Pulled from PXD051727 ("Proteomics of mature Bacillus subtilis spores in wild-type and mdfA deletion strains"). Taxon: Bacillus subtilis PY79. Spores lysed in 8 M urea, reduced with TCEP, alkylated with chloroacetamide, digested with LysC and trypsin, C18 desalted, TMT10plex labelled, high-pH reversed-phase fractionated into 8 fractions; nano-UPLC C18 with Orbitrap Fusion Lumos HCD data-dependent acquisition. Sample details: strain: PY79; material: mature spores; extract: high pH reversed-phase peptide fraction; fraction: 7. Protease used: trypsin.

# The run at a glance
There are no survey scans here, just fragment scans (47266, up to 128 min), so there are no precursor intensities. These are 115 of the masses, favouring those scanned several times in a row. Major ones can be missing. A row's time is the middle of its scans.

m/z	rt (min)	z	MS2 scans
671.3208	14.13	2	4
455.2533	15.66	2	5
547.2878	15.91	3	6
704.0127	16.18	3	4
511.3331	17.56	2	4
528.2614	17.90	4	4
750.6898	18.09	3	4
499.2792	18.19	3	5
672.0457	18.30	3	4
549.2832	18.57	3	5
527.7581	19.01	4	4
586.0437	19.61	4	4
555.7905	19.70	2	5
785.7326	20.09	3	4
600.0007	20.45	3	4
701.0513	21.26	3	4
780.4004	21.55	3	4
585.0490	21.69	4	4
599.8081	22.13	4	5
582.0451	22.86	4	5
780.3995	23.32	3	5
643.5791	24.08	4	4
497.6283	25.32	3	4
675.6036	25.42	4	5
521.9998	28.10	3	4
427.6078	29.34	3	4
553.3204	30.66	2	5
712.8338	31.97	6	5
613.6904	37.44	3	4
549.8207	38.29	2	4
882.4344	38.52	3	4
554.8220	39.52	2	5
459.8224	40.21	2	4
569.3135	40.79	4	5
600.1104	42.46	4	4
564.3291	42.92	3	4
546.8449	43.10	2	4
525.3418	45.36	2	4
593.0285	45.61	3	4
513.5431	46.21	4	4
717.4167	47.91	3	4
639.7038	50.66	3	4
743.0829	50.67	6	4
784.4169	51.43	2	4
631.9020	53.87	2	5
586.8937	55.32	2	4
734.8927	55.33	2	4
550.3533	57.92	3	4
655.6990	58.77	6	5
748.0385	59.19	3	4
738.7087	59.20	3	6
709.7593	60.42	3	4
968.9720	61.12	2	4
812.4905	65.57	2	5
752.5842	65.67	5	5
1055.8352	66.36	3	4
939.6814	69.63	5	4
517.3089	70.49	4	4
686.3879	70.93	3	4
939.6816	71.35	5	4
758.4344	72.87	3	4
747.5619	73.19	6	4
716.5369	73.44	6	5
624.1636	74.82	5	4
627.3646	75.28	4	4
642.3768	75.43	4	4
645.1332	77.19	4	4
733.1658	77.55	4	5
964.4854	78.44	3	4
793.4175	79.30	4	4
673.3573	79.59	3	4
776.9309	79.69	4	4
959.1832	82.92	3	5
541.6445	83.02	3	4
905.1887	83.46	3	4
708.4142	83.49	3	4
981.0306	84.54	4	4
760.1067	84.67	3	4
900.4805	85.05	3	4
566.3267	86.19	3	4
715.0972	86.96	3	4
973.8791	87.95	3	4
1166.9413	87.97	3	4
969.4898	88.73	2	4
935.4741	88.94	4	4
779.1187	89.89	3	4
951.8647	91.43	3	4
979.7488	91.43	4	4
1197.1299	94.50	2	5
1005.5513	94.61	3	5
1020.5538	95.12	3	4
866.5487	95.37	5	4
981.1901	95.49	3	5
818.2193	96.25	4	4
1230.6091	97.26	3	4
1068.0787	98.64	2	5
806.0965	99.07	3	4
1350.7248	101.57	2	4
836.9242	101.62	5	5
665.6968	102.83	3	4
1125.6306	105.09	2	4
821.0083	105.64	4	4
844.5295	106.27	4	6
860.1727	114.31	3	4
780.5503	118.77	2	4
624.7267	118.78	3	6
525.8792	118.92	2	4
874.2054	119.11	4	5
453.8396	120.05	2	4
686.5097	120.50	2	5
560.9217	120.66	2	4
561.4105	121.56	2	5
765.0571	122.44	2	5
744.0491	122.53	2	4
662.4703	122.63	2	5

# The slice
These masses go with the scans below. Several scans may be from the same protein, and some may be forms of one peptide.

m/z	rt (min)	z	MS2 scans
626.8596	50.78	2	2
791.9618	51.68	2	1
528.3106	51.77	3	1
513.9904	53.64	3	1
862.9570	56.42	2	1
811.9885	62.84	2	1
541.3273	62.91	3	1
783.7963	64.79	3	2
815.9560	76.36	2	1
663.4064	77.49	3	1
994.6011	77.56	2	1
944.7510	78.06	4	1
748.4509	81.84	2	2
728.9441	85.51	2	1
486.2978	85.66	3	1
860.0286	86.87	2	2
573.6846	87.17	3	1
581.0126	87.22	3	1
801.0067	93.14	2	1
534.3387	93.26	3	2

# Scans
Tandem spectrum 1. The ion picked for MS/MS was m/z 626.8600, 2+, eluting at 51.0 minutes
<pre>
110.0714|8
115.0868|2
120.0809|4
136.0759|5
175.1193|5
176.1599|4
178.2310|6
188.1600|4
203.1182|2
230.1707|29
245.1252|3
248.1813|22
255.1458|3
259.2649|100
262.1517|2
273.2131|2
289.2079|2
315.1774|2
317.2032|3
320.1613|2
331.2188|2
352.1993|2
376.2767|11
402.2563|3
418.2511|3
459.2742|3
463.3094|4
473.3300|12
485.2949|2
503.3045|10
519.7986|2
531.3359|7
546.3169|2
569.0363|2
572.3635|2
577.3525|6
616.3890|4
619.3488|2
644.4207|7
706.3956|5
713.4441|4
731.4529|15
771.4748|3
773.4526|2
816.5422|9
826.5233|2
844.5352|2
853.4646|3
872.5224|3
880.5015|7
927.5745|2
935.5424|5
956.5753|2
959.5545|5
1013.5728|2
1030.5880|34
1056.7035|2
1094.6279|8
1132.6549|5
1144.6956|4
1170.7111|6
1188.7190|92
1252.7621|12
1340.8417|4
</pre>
Plausible peptides:
  (+229.16)-STLLSIM(+15.99)SR (90%)
Fragment matches: 175.1193 = y1 | 262.1517 = y2 | 317.2032 = b1 | 418.2511 = b2 | 531.3359 = b3 | 644.4207 = b4 | 731.4529 = b5 | 844.5352 = b6 | 245.1252 = y2-NH3 | 771.4748 = y7-CH4SO | 872.5224 = y8-CH4SO | 713.4441 = b5-H2O | 826.5233 = b6-H2O | 927.5745 = b7-CH4SO | 289.2079 = a1 | 816.5422 = a6 | 230.1707 = whole tag

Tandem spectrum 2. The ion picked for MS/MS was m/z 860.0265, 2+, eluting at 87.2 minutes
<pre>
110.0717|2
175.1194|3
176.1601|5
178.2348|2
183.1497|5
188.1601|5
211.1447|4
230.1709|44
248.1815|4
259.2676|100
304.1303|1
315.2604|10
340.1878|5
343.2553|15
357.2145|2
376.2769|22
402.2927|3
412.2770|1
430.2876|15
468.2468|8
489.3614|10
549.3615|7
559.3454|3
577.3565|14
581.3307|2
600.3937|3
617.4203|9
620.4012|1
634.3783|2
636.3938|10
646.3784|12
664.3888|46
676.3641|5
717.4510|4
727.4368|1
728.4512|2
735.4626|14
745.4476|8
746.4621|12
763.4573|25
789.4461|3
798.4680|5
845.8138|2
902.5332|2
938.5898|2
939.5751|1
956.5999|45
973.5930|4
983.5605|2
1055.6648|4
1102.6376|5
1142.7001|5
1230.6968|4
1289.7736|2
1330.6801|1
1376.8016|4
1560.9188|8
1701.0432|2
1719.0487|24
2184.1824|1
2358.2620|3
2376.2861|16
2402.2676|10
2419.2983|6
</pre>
Plausible peptides:
  (+229.16)-LSFSVPIEQIK(+229.16) (99%)
Fragment matches: 376.2769 = y1 | 489.3614 = y2 | 617.4203 = y3 | 746.4621 = y4 | 956.5999 = y6 | 1055.6648 = y7 | 1142.7001 = y8 | 1289.7736 = y9 | 1376.8016 = y10 | 343.2553 = b1 | 430.2876 = b2 | 577.3565 = b3 | 664.3888 = b4 | 763.4573 = b5 | 973.5930 = b7 | 1102.6376 = b8 | 1230.6968 = b9 | 600.3937 = y3-NH3 | 728.4512 = y4-H2O | 938.5898 = y6-H2O | 939.5751 = y6-NH3 | 412.2770 = b2-H2O | 559.3454 = b3-H2O | 646.3784 = b4-H2O | 745.4476 = b5-H2O | 315.2604 = a1 | 402.2927 = a2 | 549.3615 = a3 | 636.3938 = a4 | 735.4626 = a5 | 1719.0487 = parent | 183.1497 = int(PI-CO) | 211.1447 = int(PI) | 340.1878 = int(PIE) | 468.2468 = int(PIEQ) | 581.3307 = int(PIEQI) | 230.1709 = whole tag

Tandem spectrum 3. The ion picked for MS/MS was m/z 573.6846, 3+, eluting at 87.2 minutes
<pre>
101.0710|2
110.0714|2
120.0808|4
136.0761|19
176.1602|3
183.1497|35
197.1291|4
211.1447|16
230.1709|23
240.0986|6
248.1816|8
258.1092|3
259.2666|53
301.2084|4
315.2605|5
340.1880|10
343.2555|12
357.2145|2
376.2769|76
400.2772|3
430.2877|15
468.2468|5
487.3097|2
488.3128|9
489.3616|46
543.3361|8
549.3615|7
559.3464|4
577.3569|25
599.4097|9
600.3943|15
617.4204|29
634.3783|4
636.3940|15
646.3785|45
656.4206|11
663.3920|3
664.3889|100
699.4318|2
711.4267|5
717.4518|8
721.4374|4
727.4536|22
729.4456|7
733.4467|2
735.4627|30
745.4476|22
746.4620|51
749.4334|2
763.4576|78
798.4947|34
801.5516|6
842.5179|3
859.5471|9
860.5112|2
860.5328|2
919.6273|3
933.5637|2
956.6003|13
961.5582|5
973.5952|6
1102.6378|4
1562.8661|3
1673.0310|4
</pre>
Same neutral mass as scan 2, in a different charge state and at about the same time. Recurring here: scan 2's b5, b7, b8, y1, y2, y3, y4 and y6.
Plausible peptides:
  (+229.16)-LSFSVPIEQIK(+229.16) (99%)
Fragment matches: 376.2769 = y1 | 489.3616 = y2 | 617.4204 = y3 | 746.4620 = y4 | 859.5471 = y5 | 956.6003 = y6 | 343.2555 = b1 | 430.2877 = b2 | 577.3569 = b3 | 664.3889 = b4 | 763.4576 = b5 | 860.5112 = b6 | 973.5952 = b7 | 1102.6378 = b8 | 599.4097 = y3-H2O | 600.3943 = y3-NH3 | 842.5179 = y5-NH3 | 559.3464 = b3-H2O | 646.3785 = b4-H2O | 745.4476 = b5-H2O | 315.2605 = a1 | 549.3615 = a3 | 636.3940 = a4 | 735.4627 = a5 | 183.1497 = int(PI-CO) | 197.1291 = int(VP) | 211.1447 = int(PI) | 240.0986 = int(EQ-H2O) | 258.1092 = int(EQ) | 340.1880 = int(PIE) | 468.2468 = int(PIEQ) | 101.0710 = imm Q | 120.0808 = imm F | 230.1709 = whole tag

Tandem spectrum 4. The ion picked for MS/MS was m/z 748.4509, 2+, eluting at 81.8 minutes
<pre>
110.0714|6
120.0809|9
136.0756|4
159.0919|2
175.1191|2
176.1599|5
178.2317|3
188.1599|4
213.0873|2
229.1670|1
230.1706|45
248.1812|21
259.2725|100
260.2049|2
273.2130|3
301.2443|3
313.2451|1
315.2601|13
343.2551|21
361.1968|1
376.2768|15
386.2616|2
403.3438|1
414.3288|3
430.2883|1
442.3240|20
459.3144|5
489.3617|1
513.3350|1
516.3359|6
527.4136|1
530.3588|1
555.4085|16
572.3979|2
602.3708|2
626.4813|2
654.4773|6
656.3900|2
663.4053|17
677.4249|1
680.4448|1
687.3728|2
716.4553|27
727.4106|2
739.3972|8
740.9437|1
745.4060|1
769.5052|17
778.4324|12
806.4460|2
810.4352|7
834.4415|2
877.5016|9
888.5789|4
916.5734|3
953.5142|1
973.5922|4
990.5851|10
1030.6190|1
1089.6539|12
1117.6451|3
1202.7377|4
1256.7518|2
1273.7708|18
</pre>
Plausible peptides:
  (+229.16)-IVLVDFGM(+15.99)K(+229.16) (99%)
Fragment matches: 376.2768 = y1 | 727.4106 = y4 | 343.2551 = b1 | 442.3240 = b2 | 555.4085 = b3 | 654.4773 = b4 | 769.5052 = b5 | 916.5734 = b6 | 973.5922 = b7 | 459.3144 = y2-CH4SO | 516.3359 = y3-CH4SO | 663.4053 = y4-CH4SO | 778.4324 = y5-CH4SO | 877.5016 = y6-CH4SO | 990.5851 = y7-CH4SO | 1089.6539 = y8-CH4SO | 315.2601 = a1 | 414.3288 = a2 | 527.4136 = a3 | 626.4813 = a4 | 888.5789 = a6 | 716.4553 = parent-CH4SO^2+ | 120.0809 = imm F | 230.1706 = whole tag

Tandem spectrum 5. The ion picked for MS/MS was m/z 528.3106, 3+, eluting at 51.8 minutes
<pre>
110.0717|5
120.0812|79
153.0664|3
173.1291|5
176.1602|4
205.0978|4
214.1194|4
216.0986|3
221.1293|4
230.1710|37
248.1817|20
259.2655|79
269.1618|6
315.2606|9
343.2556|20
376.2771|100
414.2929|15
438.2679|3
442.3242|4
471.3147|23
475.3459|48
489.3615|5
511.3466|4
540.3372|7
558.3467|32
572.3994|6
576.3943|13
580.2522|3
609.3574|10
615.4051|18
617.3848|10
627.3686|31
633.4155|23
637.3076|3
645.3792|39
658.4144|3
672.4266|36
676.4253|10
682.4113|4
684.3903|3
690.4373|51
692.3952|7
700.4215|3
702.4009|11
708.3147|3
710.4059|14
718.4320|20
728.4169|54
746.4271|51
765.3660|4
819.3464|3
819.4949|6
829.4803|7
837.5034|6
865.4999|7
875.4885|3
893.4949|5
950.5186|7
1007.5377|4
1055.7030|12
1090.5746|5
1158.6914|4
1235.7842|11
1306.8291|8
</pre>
Plausible peptides:
  (+229.16)-IAGSSTFGGTVK(+229.16) (99%)
Fragment matches: 376.2771 = y1 | 475.3459 = y2 | 576.3943 = y3 | 633.4155 = y4 | 690.4373 = y5 | 837.5034 = y6 | 343.2556 = b1 | 414.2929 = b2 | 471.3147 = b3 | 558.3467 = b4 | 645.3792 = b5 | 746.4271 = b6 | 893.4949 = b7 | 950.5186 = b8 | 1007.5377 = b9 | 615.4051 = y4-H2O | 672.4266 = y5-H2O | 819.4949 = y6-H2O | 540.3372 = b4-H2O | 627.3686 = b5-H2O | 728.4169 = b6-H2O | 875.4885 = b7-H2O | 1090.5746 = b10-H2O | 315.2606 = a1 | 617.3848 = a5 | 718.4320 = a6 | 865.4999 = a7 | 205.0978 = int(FG) | 216.0986 = int(AGS) | 120.0812 = imm F | 230.1710 = whole tag

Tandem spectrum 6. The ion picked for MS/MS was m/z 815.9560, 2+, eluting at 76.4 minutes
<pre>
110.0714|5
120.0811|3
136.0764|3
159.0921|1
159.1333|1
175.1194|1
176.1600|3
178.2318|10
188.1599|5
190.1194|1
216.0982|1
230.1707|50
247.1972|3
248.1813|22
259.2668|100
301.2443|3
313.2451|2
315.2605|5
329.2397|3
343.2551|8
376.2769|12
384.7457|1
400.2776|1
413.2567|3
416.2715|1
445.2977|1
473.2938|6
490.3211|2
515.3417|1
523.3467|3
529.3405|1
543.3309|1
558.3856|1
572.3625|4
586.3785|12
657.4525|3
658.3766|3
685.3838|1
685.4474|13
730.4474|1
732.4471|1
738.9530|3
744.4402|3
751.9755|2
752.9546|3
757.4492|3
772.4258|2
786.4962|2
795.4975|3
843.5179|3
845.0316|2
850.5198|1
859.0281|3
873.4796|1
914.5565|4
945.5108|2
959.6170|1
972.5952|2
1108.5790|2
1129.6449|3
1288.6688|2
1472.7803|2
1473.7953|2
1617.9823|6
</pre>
Plausible peptides:
  (+229.16)-LWENTAYFK(+229.16) as its M+1 isotope (85%)
  another sequence or form (15%)
Fragment matches: 376.2769 = y1 | 523.3467 = y2 | 757.4492 = y4 | 343.2551 = b1 | 529.3405 = b2 | 658.3766 = b3 | 772.4258 = b4 | 873.4796 = b5 | 315.2605 = a1 | 120.0811 = imm F | 136.0764 = imm Y | 159.0921 = imm W | 230.1707 = whole tag

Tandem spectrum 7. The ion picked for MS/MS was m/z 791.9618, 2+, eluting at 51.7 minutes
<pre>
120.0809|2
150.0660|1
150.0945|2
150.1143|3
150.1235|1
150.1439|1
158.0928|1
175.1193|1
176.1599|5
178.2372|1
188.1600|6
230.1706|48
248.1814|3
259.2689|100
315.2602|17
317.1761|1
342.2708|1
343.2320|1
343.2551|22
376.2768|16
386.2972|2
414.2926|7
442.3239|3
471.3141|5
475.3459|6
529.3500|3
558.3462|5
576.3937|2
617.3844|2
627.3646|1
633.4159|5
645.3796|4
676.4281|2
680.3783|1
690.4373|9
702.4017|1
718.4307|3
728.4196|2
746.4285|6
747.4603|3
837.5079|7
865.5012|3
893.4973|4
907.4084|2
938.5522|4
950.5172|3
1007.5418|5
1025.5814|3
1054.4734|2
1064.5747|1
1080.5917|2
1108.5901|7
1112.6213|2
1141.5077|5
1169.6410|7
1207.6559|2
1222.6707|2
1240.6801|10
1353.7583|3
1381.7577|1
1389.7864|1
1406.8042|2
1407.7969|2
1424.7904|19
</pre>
Same neutral mass as scan 5, in a different charge state and at about the same time. Recurring here: that scan's b8, b9, y1, y2, y3, y4, y5 and y6.
Plausible peptides:
  (+229.16)-IAGSSTFGGTVK(+229.16) (99%)
Fragment matches: 376.2768 = y1 | 475.3459 = y2 | 576.3937 = y3 | 633.4159 = y4 | 690.4373 = y5 | 837.5079 = y6 | 938.5522 = y7 | 1025.5814 = y8 | 1112.6213 = y9 | 1169.6410 = y10 | 1240.6801 = y11 | 343.2551 = b1 | 414.2926 = b2 | 471.3141 = b3 | 558.3462 = b4 | 645.3796 = b5 | 746.4285 = b6 | 893.4973 = b7 | 950.5172 = b8 | 1007.5418 = b9 | 1108.5901 = b10 | 1207.6559 = b11 | 1222.6707 = y11-H2O | 627.3646 = b5-H2O | 728.4196 = b6-H2O | 315.2602 = a1 | 386.2972 = a2 | 617.3844 = a5 | 718.4307 = a6 | 865.5012 = a7 | 1080.5917 = a10 | 120.0809 = imm F | 230.1706 = whole tag

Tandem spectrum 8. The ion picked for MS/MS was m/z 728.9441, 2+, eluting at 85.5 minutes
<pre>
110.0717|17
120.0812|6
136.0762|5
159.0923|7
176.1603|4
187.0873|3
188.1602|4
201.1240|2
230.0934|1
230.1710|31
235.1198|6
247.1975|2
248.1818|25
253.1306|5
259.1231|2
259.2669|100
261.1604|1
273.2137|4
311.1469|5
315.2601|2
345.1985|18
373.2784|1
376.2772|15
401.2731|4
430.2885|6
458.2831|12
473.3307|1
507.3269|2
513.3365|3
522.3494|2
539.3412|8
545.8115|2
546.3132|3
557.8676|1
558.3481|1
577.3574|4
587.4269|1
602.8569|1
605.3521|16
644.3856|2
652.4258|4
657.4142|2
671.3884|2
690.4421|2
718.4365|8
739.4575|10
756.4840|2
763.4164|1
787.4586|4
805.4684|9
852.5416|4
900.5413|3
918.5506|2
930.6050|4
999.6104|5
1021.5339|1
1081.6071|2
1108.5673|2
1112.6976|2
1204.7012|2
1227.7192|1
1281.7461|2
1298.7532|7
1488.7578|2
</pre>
Plausible peptides:
  (+229.16)-DIFISLYK(+229.16) (99%)
Fragment matches: 376.2772 = y1 | 539.3412 = y2 | 652.4258 = y3 | 739.4575 = y4 | 852.5416 = y5 | 999.6104 = y6 | 1112.6976 = y7 | 345.1985 = b1 | 458.2831 = b2 | 605.3521 = b3 | 718.4365 = b4 | 805.4684 = b5 | 918.5506 = b6 | 787.4586 = b5-H2O | 900.5413 = b6-H2O | 430.2885 = a2 | 577.3574 = a3 | 690.4421 = a4 | 120.0812 = imm F | 136.0762 = imm Y | 230.1710 = whole tag

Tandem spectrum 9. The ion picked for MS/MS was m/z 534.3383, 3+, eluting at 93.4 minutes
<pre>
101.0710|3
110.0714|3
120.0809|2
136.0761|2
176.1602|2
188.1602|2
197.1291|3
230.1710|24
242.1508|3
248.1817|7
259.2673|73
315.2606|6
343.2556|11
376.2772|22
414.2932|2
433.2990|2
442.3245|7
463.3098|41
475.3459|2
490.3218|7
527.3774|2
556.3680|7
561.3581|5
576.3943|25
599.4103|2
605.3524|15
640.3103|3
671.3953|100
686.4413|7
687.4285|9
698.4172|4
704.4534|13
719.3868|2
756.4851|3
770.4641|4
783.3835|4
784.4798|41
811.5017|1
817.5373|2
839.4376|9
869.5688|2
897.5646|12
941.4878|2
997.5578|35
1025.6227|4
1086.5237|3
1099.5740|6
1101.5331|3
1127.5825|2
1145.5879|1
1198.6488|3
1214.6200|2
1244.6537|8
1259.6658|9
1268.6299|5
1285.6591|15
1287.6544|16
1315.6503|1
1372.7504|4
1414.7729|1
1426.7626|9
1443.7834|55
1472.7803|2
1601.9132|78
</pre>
Plausible peptides:
  (+229.16)-LVNDLLQLSK(+229.16) (99%)
Fragment matches: 376.2772 = y1 | 463.3098 = y2 | 576.3943 = y3 | 704.4534 = y4 | 817.5373 = y5 | 343.2556 = b1 | 442.3245 = b2 | 556.3680 = b3 | 671.3953 = b4 | 784.4798 = b5 | 897.5646 = b6 | 1025.6227 = b7 | 686.4413 = y4-H2O | 687.4285 = y4-NH3 | 315.2606 = a1 | 756.4851 = a5 | 869.5688 = a6 | 242.1508 = int(LQ) | 101.0710 = imm Q | 230.1710 = whole tag

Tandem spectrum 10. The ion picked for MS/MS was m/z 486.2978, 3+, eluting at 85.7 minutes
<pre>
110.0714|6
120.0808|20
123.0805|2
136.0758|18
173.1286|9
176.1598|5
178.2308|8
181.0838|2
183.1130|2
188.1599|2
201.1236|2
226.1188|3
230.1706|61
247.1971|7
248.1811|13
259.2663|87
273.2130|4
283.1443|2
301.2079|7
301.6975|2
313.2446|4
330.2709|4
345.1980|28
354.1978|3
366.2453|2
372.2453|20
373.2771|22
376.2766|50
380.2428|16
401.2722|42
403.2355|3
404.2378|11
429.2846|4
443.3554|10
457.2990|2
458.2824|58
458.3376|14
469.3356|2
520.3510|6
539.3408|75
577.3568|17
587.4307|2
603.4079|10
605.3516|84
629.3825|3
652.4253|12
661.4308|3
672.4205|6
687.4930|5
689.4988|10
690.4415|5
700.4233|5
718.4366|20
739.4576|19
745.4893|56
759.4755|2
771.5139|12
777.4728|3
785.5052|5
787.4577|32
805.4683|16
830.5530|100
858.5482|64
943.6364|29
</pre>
Same neutral mass as scan 8, in a different charge state and at about the same time. Shared peaks include that scan's b2, b3, b4, b5, y1, y2, y3 and y4.
Plausible peptides:
  (+229.16)-DIFISLYK(+229.16) (99%)
Fragment matches: 376.2766 = y1 | 539.3408 = y2 | 652.4253 = y3 | 739.4576 = y4 | 345.1980 = b1 | 458.2824 = b2 | 605.3516 = b3 | 718.4366 = b4 | 805.4683 = b5 | 700.4233 = b4-H2O | 787.4577 = b5-H2O | 577.3568 = a3 | 690.4415 = a4 | 777.4728 = a5 | 120.0808 = imm F | 136.0758 = imm Y | 230.1706 = whole tag

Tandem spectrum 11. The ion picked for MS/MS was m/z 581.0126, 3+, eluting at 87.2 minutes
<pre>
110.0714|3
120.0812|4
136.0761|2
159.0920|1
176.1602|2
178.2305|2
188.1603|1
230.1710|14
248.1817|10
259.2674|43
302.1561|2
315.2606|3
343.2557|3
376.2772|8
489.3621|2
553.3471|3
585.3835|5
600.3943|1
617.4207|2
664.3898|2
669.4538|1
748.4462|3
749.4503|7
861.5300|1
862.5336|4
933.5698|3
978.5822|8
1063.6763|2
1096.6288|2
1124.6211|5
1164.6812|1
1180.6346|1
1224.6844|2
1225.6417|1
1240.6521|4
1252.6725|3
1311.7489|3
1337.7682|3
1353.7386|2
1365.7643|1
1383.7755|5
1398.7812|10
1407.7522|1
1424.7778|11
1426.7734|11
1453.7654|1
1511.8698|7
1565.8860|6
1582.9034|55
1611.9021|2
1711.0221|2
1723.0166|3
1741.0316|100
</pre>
Plausible peptides:
  (+229.16)-LSFSVPIEQIK(+229.16) with a sodium ion in place of a proton (+21.982 Da); the site is not settled (40%)
  another sequence or form (60%)
Fragment matches: 376.2772 = y1 | 489.3621 = y2 | 617.4207 = y3 | 978.5822 = y6 | 1164.6812 = y8 | 1311.7489 = y9 | 1398.7812 = y10 | 343.2557 = b1 | 664.3898 = b4 | 1124.6211 = b8 | 1252.6725 = b9 | 1365.7643 = b10 | 600.3943 = y3-NH3 | 315.2606 = a1 | 1096.6288 = a8 | 1224.6844 = a9 | 1337.7682 = a10 | 1741.0316 = parent | 120.0812 = imm F | 230.1710 = whole tag

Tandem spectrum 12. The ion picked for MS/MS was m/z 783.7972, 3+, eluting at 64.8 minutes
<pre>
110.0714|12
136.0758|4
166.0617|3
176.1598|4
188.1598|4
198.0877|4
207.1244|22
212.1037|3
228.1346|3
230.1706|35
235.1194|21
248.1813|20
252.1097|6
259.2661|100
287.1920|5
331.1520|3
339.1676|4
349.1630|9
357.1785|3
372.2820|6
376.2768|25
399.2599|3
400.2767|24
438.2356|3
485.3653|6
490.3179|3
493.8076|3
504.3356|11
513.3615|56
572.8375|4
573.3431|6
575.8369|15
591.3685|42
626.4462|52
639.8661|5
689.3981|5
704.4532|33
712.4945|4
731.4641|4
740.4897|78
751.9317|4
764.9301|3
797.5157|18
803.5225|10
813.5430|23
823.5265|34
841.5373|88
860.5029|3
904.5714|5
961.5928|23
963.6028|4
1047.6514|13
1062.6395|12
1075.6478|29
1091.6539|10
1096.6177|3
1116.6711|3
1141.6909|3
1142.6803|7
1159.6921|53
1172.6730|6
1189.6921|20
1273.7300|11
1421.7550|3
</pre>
Plausible peptides:
  (+229.16)-GLILNTPHNPTGTVLSQK(+229.16) as its M+1 isotope (99%)
Fragment matches: 376.2768 = y1 | 504.3356 = y2 | 591.3685 = y3 | 704.4532 = y4 | 803.5225 = y5 | 904.5714 = y6 | 961.5928 = y7 | 1062.6395 = y8 | 1159.6921 = y9 | 1273.7300 = y10 | 287.1920 = b1 | 400.2767 = b2 | 513.3615 = b3 | 626.4462 = b4 | 740.4897 = b5 | 841.5373 = b6 | 1075.6478 = b8 | 1189.6921 = b9 | 1141.6909 = y9-H2O | 823.5265 = b6-H2O | 1172.6730 = b9-NH3 | 372.2820 = a2 | 485.3653 = a3 | 712.4945 = a5 | 813.5430 = a6 | 1047.6514 = a8 | 207.1244 = int(PH-CO) | 212.1037 = int(NP) | 228.1346 = int(LN) | 235.1194 = int(PH) | 252.1097 = int(HN) | 349.1630 = int(PHN) | 357.1785 = int(PTGT) | 110.0714 = imm H | 230.1706 = whole tag

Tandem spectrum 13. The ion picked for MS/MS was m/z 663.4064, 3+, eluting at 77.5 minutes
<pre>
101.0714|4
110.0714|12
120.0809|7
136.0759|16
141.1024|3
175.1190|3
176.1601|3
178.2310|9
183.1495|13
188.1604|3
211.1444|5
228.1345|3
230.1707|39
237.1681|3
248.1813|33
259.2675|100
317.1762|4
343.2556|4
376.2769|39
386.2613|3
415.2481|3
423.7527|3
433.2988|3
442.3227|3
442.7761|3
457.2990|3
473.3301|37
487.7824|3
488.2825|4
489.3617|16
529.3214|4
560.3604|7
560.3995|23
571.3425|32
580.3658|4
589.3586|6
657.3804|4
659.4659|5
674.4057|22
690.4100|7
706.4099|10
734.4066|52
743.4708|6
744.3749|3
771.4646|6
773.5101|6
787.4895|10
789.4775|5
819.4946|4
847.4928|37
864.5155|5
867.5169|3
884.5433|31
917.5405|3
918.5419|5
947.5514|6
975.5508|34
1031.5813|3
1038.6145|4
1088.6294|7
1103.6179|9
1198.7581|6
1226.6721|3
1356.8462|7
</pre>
Plausible peptides:
  (+229.16)-IVM(+15.99)TVGAGGALNVALK(+229.16) (99%)
Fragment matches: 376.2769 = y1 | 489.3617 = y2 | 560.3995 = y3 | 659.4659 = y4 | 773.5101 = y5 | 343.2556 = b1 | 442.3227 = b2 | 589.3586 = b3 | 690.4100 = b4 | 789.4775 = b5 | 917.5405 = b7 | 1031.5813 = b9 | 771.4646 = b5-H2O | 1038.6145 = b10-CH4SO | 228.1345 = int(VGA) | 230.1707 = whole tag

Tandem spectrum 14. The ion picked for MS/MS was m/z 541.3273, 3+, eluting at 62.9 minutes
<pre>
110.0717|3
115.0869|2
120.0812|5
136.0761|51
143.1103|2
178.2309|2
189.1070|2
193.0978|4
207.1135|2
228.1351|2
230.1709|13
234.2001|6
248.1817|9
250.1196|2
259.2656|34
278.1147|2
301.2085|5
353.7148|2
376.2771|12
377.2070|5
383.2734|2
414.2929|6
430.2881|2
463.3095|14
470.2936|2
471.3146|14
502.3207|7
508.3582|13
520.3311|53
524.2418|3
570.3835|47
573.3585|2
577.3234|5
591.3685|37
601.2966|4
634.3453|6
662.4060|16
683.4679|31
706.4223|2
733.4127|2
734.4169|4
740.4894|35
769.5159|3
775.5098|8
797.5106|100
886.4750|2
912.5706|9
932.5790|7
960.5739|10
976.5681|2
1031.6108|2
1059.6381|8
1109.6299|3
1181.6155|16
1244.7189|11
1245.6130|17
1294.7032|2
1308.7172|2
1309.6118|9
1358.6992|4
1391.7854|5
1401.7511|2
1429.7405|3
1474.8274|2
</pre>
Plausible peptides:
  (+229.16)-AIGVLGGYAAGSK(+229.16) (99%)
Fragment matches: 376.2771 = y1 | 463.3095 = y2 | 520.3311 = y3 | 591.3685 = y4 | 662.4060 = y5 | 301.2085 = b1 | 414.2929 = b2 | 471.3146 = b3 | 570.3835 = b4 | 683.4679 = b5 | 740.4894 = b6 | 797.5106 = b7 | 960.5739 = b8 | 1031.6108 = b9 | 502.3207 = y3-H2O | 573.3585 = y4-H2O | 769.5159 = a7 | 932.5790 = a8 | 228.1351 = int(LGG) | 278.1147 = int(GGY) | 136.0761 = imm Y | 230.1709 = whole tag

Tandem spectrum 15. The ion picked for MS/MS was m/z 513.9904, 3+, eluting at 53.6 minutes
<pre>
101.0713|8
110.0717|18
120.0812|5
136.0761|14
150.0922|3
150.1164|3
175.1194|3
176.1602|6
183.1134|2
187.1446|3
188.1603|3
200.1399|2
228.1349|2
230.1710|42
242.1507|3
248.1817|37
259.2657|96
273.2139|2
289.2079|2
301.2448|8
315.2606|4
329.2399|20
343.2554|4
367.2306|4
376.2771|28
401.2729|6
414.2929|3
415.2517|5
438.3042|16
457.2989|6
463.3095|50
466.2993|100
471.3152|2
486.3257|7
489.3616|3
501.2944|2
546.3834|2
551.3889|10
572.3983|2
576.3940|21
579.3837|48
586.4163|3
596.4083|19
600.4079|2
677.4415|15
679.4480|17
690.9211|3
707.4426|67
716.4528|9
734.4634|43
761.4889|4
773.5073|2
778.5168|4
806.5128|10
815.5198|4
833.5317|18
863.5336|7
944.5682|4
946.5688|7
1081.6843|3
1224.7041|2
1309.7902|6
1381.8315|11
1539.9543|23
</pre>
Plausible peptides:
  (+229.16)-VHIQVGTLSK(+229.16) (99%)
Fragment matches: 376.2771 = y1 | 463.3095 = y2 | 576.3940 = y3 | 677.4415 = y4 | 734.4634 = y5 | 833.5317 = y6 | 329.2399 = b1 | 466.2993 = b2 | 579.3837 = b3 | 707.4426 = b4 | 806.5128 = b5 | 863.5336 = b6 | 716.4528 = y5-H2O | 815.5198 = y6-H2O | 944.5682 = y7-NH3 | 946.5688 = b7-H2O | 301.2448 = a1 | 438.3042 = a2 | 551.3889 = a3 | 679.4480 = a4 | 778.5168 = a5 | 200.1399 = int(QV-CO) | 228.1349 = int(QV) | 242.1507 = int(IQ) | 101.0713 = imm Q | 110.0717 = imm H | 230.1710 = whole tag

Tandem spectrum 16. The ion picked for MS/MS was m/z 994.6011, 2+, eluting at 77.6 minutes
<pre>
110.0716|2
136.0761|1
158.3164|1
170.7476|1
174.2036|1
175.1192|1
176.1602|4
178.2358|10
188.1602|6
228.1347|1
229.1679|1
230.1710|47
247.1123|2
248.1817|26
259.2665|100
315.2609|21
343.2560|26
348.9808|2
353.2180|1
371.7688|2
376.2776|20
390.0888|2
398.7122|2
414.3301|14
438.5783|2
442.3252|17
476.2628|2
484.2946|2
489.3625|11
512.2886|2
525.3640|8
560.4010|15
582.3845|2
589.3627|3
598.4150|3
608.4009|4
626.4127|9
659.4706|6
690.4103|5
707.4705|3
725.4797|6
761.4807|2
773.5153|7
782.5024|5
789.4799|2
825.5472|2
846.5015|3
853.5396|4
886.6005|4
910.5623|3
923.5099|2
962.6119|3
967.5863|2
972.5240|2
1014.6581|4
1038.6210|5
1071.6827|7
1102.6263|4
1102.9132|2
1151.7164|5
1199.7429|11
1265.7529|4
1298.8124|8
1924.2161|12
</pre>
Same neutral mass as scan 13, in a different charge state and at about the same time. The peaks in common include that scan's b3, b4, b5, y1, y2, y3, y4 and y5.
Plausible peptides:
  (+229.16)-IVM(+15.99)TVGAGGALNVALK(+229.16) (99%)
Fragment matches: 376.2776 = y1 | 489.3625 = y2 | 560.4010 = y3 | 659.4706 = y4 | 773.5153 = y5 | 886.6005 = y6 | 1014.6581 = y8 | 1071.6827 = y9 | 1199.7429 = y11 | 1298.8124 = y12 | 343.2560 = b1 | 442.3252 = b2 | 589.3627 = b3 | 690.4103 = b4 | 789.4799 = b5 | 846.5015 = b6 | 1102.6263 = b10 | 525.3640 = b3-CH4SO | 626.4127 = b4-CH4SO | 725.4797 = b5-CH4SO | 782.5024 = b6-CH4SO | 853.5396 = b7-CH4SO | 910.5623 = b8-CH4SO | 967.5863 = b9-CH4SO | 1038.6210 = b10-CH4SO | 1265.7529 = b12-CH4SO | 315.2609 = a1 | 414.3301 = a2 | 761.4807 = a5 | 962.6119 = parent-CH4SO^2+ | 228.1347 = int(VGA) | 230.1710 = whole tag

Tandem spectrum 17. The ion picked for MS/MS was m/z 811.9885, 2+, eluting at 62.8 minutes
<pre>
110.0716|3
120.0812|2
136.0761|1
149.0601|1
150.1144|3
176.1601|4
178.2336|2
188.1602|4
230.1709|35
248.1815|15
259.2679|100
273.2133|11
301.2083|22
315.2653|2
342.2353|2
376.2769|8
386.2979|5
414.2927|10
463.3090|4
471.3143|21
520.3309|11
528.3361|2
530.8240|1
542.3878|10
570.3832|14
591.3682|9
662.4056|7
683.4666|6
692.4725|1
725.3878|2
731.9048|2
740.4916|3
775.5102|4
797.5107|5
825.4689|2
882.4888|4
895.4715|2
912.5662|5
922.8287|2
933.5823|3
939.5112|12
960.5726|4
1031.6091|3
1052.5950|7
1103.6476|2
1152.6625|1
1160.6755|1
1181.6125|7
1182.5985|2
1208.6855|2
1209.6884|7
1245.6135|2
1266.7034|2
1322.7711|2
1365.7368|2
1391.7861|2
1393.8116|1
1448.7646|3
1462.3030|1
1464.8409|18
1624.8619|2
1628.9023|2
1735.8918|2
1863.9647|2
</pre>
Plausible peptides:
  (+229.16)-AIGVLGGYAAGSK(+229.16) as its M+1 isotope (99%)
Fragment matches: 376.2769 = y1 | 463.3090 = y2 | 520.3309 = y3 | 591.3682 = y4 | 662.4056 = y5 | 825.4689 = y6 | 882.4888 = y7 | 939.5112 = y8 | 1052.5950 = y9 | 1208.6855 = y11 | 301.2083 = b1 | 414.2927 = b2 | 471.3143 = b3 | 570.3832 = b4 | 683.4666 = b5 | 740.4916 = b6 | 797.5107 = b7 | 960.5726 = b8 | 1031.6091 = b9 | 273.2133 = a1 | 386.2979 = a2 | 542.3878 = a4 | 136.0761 = imm Y | 230.1709 = whole tag | 1209.6884 = y11 13C

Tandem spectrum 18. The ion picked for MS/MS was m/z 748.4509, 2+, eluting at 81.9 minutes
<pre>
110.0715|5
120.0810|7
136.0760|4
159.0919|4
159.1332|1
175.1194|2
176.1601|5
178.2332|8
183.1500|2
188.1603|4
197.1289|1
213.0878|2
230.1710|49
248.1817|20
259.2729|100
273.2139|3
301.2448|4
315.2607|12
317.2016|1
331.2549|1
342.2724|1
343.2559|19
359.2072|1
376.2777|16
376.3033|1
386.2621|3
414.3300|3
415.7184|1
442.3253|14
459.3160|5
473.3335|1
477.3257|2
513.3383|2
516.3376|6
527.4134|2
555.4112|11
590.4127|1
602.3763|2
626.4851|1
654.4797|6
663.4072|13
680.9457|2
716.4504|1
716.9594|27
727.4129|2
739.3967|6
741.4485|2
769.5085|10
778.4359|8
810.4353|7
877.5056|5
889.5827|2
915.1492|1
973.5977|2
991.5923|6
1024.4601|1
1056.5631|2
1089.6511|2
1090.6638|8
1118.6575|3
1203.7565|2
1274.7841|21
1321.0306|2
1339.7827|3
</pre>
Same precursor as scan 4 and at about the same time. Shared peaks include scan 4's b1, b2, b3, b4, b5, b7, y1 and y4.
Plausible peptides:
  (+229.16)-IVLVDFGM(+15.99)K(+229.16) (99%)
Fragment matches: 376.2777 = y1 | 727.4129 = y4 | 343.2559 = b1 | 442.3253 = b2 | 555.4112 = b3 | 654.4797 = b4 | 769.5085 = b5 | 973.5977 = b7 | 459.3160 = y2-CH4SO | 516.3376 = y3-CH4SO | 663.4072 = y4-CH4SO | 778.4359 = y5-CH4SO | 877.5056 = y6-CH4SO | 1089.6511 = y8-CH4SO | 315.2607 = a1 | 414.3300 = a2 | 527.4134 = a3 | 626.4851 = a4 | 120.0810 = imm F | 230.1710 = whole tag

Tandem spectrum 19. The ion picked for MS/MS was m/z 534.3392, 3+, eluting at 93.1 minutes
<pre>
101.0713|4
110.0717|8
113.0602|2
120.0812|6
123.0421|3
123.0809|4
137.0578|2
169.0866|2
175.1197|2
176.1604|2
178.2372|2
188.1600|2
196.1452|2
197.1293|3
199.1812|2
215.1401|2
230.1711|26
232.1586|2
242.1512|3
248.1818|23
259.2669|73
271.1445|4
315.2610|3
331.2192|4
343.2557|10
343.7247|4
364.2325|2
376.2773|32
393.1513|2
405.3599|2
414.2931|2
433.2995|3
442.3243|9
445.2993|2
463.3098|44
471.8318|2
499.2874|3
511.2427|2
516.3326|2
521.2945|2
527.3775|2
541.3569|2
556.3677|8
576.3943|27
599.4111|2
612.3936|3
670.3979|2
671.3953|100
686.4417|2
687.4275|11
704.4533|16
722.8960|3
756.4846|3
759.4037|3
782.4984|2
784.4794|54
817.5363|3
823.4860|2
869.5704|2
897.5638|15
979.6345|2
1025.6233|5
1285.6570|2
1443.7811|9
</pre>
Same precursor as scan 9 and at about the same time. Recurring here: scan 9's b5, b6, b7, y1, y2, y3, y4 and y5.
Plausible peptides:
  (+229.16)-LVNDLLQLSK(+229.16) (99%)
Fragment matches: 376.2773 = y1 | 463.3098 = y2 | 232.1586 = y2^2+ | 576.3943 = y3 | 704.4533 = y4 | 817.5363 = y5 | 343.2557 = b1 | 442.3243 = b2 | 556.3677 = b3 | 671.3953 = b4 | 784.4794 = b5 | 897.5638 = b6 | 1025.6233 = b7 | 445.2993 = y2-H2O | 686.4417 = y4-H2O | 687.4275 = y4-NH3 | 343.7247 = y4-H2O^2+ | 315.2610 = a1 | 756.4846 = a5 | 869.5704 = a6 | 242.1512 = int(LQ) | 101.0713 = imm Q | 230.1711 = whole tag

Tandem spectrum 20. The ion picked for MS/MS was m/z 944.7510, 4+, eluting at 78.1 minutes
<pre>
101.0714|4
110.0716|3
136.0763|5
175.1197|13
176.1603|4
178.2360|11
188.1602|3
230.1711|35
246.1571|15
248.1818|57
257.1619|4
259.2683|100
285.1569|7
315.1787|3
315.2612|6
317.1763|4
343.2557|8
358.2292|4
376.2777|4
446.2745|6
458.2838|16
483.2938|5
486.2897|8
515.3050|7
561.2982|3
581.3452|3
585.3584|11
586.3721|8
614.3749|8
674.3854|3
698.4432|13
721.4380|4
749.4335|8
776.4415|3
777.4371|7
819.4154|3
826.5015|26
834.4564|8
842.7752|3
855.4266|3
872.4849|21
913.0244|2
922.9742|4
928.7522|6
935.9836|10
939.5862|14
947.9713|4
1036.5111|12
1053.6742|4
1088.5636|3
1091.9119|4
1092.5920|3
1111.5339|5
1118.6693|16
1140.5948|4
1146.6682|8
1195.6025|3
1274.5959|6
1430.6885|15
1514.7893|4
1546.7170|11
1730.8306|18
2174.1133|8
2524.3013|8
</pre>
Plausible peptides: unidentified

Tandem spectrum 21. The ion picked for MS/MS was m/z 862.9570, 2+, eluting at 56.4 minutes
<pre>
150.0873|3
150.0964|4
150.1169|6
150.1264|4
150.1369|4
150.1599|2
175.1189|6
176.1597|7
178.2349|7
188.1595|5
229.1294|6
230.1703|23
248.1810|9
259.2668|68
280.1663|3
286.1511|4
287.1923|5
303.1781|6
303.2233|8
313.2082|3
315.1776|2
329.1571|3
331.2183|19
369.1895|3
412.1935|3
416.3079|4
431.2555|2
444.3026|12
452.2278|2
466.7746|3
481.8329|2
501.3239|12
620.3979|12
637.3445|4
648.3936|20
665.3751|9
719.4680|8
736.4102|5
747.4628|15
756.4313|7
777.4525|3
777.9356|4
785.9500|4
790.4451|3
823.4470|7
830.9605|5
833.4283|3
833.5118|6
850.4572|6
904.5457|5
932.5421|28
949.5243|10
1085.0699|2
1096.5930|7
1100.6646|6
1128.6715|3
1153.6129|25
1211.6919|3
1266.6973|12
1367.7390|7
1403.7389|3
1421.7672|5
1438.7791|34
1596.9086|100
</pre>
Plausible peptides:
  (+229.16)-TLGFVNAPVM(+15.99)M(+15.99)QR (99%)
Fragment matches: 175.1189 = y1 | 303.1781 = y2 | 331.2183 = b1 | 444.3026 = b2 | 501.3239 = b3 | 648.3936 = b4 | 747.4628 = b5 | 932.5421 = b7 | 1128.6715 = b9 | 286.1511 = y2-NH3 | 303.2233 = a1 | 416.3079 = a2 | 620.3979 = a4 | 719.4680 = a5 | 904.5457 = a7 | 1100.6646 = a9 | 830.9605 = parent-CH4SO^2+ | 230.1703 = whole tag

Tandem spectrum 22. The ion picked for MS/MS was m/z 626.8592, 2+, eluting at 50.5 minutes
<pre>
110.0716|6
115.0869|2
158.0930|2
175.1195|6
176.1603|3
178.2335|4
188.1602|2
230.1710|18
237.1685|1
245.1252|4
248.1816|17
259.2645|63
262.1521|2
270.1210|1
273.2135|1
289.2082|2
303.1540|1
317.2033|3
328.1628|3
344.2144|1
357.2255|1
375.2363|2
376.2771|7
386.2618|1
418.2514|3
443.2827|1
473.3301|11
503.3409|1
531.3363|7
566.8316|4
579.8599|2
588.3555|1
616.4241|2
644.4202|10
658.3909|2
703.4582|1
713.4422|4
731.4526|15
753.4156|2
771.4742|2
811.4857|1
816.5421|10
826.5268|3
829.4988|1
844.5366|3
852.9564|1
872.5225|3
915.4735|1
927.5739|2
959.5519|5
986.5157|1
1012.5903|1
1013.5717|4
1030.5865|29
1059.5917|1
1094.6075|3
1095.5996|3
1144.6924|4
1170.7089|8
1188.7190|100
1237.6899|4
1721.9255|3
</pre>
The same precursor as scan 1 and at about the same time. Recurring here: scan 1's b1, b2, b3, b4, b5, b6, y1 and y2.
Plausible peptides:
  (+229.16)-STLLSIM(+15.99)SR (99%)
Fragment matches: 175.1195 = y1 | 262.1521 = y2 | 317.2033 = b1 | 418.2514 = b2 | 531.3363 = b3 | 644.4202 = b4 | 731.4526 = b5 | 844.5366 = b6 | 158.0930 = y1-NH3 | 245.1252 = y2-NH3 | 658.3909 = y6-CH4SO | 771.4742 = y7-CH4SO | 872.5225 = y8-CH4SO | 713.4422 = b5-H2O | 826.5268 = b6-H2O | 927.5739 = b7-CH4SO | 289.2082 = a1 | 503.3409 = a3 | 616.4241 = a4 | 703.4582 = a5 | 816.5421 = a6 | 230.1710 = whole tag

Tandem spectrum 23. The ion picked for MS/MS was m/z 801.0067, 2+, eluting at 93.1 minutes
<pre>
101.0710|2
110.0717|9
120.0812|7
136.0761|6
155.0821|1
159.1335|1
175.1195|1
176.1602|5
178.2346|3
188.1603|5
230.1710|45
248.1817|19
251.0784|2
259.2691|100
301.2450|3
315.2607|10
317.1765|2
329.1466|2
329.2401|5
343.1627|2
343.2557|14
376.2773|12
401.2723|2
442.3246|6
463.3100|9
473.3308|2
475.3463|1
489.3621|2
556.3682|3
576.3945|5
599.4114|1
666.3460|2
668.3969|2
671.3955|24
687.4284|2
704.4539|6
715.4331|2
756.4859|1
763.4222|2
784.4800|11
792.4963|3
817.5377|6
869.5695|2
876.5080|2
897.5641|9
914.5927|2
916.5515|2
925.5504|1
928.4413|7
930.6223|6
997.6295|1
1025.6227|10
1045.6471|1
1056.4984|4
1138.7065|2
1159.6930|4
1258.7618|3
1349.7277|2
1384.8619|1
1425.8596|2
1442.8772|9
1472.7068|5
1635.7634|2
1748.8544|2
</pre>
The same neutral mass as scan 19, in a different charge state and at about the same time. Recurring here: scan 19's b5, b6, b7, y1, y2, y3, y4 and y5.
Plausible peptides:
  (+229.16)-LVNDLLQLSK(+229.16) (99%)
Fragment matches: 376.2773 = y1 | 463.3100 = y2 | 576.3945 = y3 | 704.4539 = y4 | 817.5377 = y5 | 930.6223 = y6 | 1045.6471 = y7 | 1159.6930 = y8 | 1258.7618 = y9 | 343.2557 = b1 | 442.3246 = b2 | 556.3682 = b3 | 671.3955 = b4 | 784.4800 = b5 | 897.5641 = b6 | 1025.6227 = b7 | 1138.7065 = b8 | 687.4284 = y4-NH3 | 315.2607 = a1 | 756.4859 = a5 | 869.5695 = a6 | 997.6295 = a7 | 792.4963 = parent-NH3^2+ | 329.1466 = int(VND) | 343.1627 = int(NDL) | 101.0710 = imm Q | 230.1710 = whole tag

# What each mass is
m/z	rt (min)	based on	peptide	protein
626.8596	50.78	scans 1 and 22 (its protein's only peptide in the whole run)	(+229.16)-STLLSIM(+15.99)SR	yclP (rests on one peptide)
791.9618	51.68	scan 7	(+229.16)-IAGSSTFGGTVK(+229.16)	yhbE
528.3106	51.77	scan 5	(+229.16)-IAGSSTFGGTVK(+229.16)	yhbE
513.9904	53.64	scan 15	(+229.16)-VHIQVGTLSK(+229.16)	kbl
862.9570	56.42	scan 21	(+229.16)-TLGFVNAPVM(+15.99)M(+15.99)QR	yhdR
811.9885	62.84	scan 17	(+229.16)-AIGVLGGYAAGSK(+229.16) as its M+1 isotope	kbl
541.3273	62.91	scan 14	(+229.16)-AIGVLGGYAAGSK(+229.16)	kbl
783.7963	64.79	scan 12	(+229.16)-GLILNTPHNPTGTVLSQK(+229.16) as its M+1 isotope	yhdR
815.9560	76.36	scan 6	(+229.16)-LWENTAYFK(+229.16) as its M+1 isotope	kbl
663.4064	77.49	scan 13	(+229.16)-IVM(+15.99)TVGAGGALNVALK(+229.16)	yhdR
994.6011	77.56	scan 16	(+229.16)-IVM(+15.99)TVGAGGALNVALK(+229.16)	yhdR
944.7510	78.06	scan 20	unassigned	-
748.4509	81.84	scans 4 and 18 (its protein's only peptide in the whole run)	(+229.16)-IVLVDFGM(+15.99)K(+229.16)	pyrAA (rests on one peptide)
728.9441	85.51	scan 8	(+229.16)-DIFISLYK(+229.16)	yhdR
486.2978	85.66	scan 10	(+229.16)-DIFISLYK(+229.16)	yhdR
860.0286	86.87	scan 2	(+229.16)-LSFSVPIEQIK(+229.16)	yhdR
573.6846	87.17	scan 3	(+229.16)-LSFSVPIEQIK(+229.16)	yhdR
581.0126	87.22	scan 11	(+229.16)-LSFSVPIEQIK(+229.16) with a sodium ion in place of a proton (+21.982 Da) (unlocalised) (only a guess)	yhdR, if the peptide is right
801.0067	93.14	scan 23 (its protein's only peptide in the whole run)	(+229.16)-LVNDLLQLSK(+229.16)	walK (rests on one peptide)
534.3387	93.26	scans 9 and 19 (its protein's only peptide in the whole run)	(+229.16)-LVNDLLQLSK(+229.16)	walK (rests on one peptide)

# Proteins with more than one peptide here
- Scans 2, 3, 8, 10, 12, 13, 16 and 21: 5 peptides of Putative aspartate aminotransferase YhdR (yhdR, O07587). These scans cover residues 100-115, 171-188, 277-289, 369-379 and 383-390 of its 393 residues. Scan 11 may belong here too.
- Scans 6, 14, 15 and 17: 3 peptides of 8-amino-7-oxononanoate synthase 1 (kbl, O31777). These scans cover residues 231-253 and 297-305 of its 392 residues.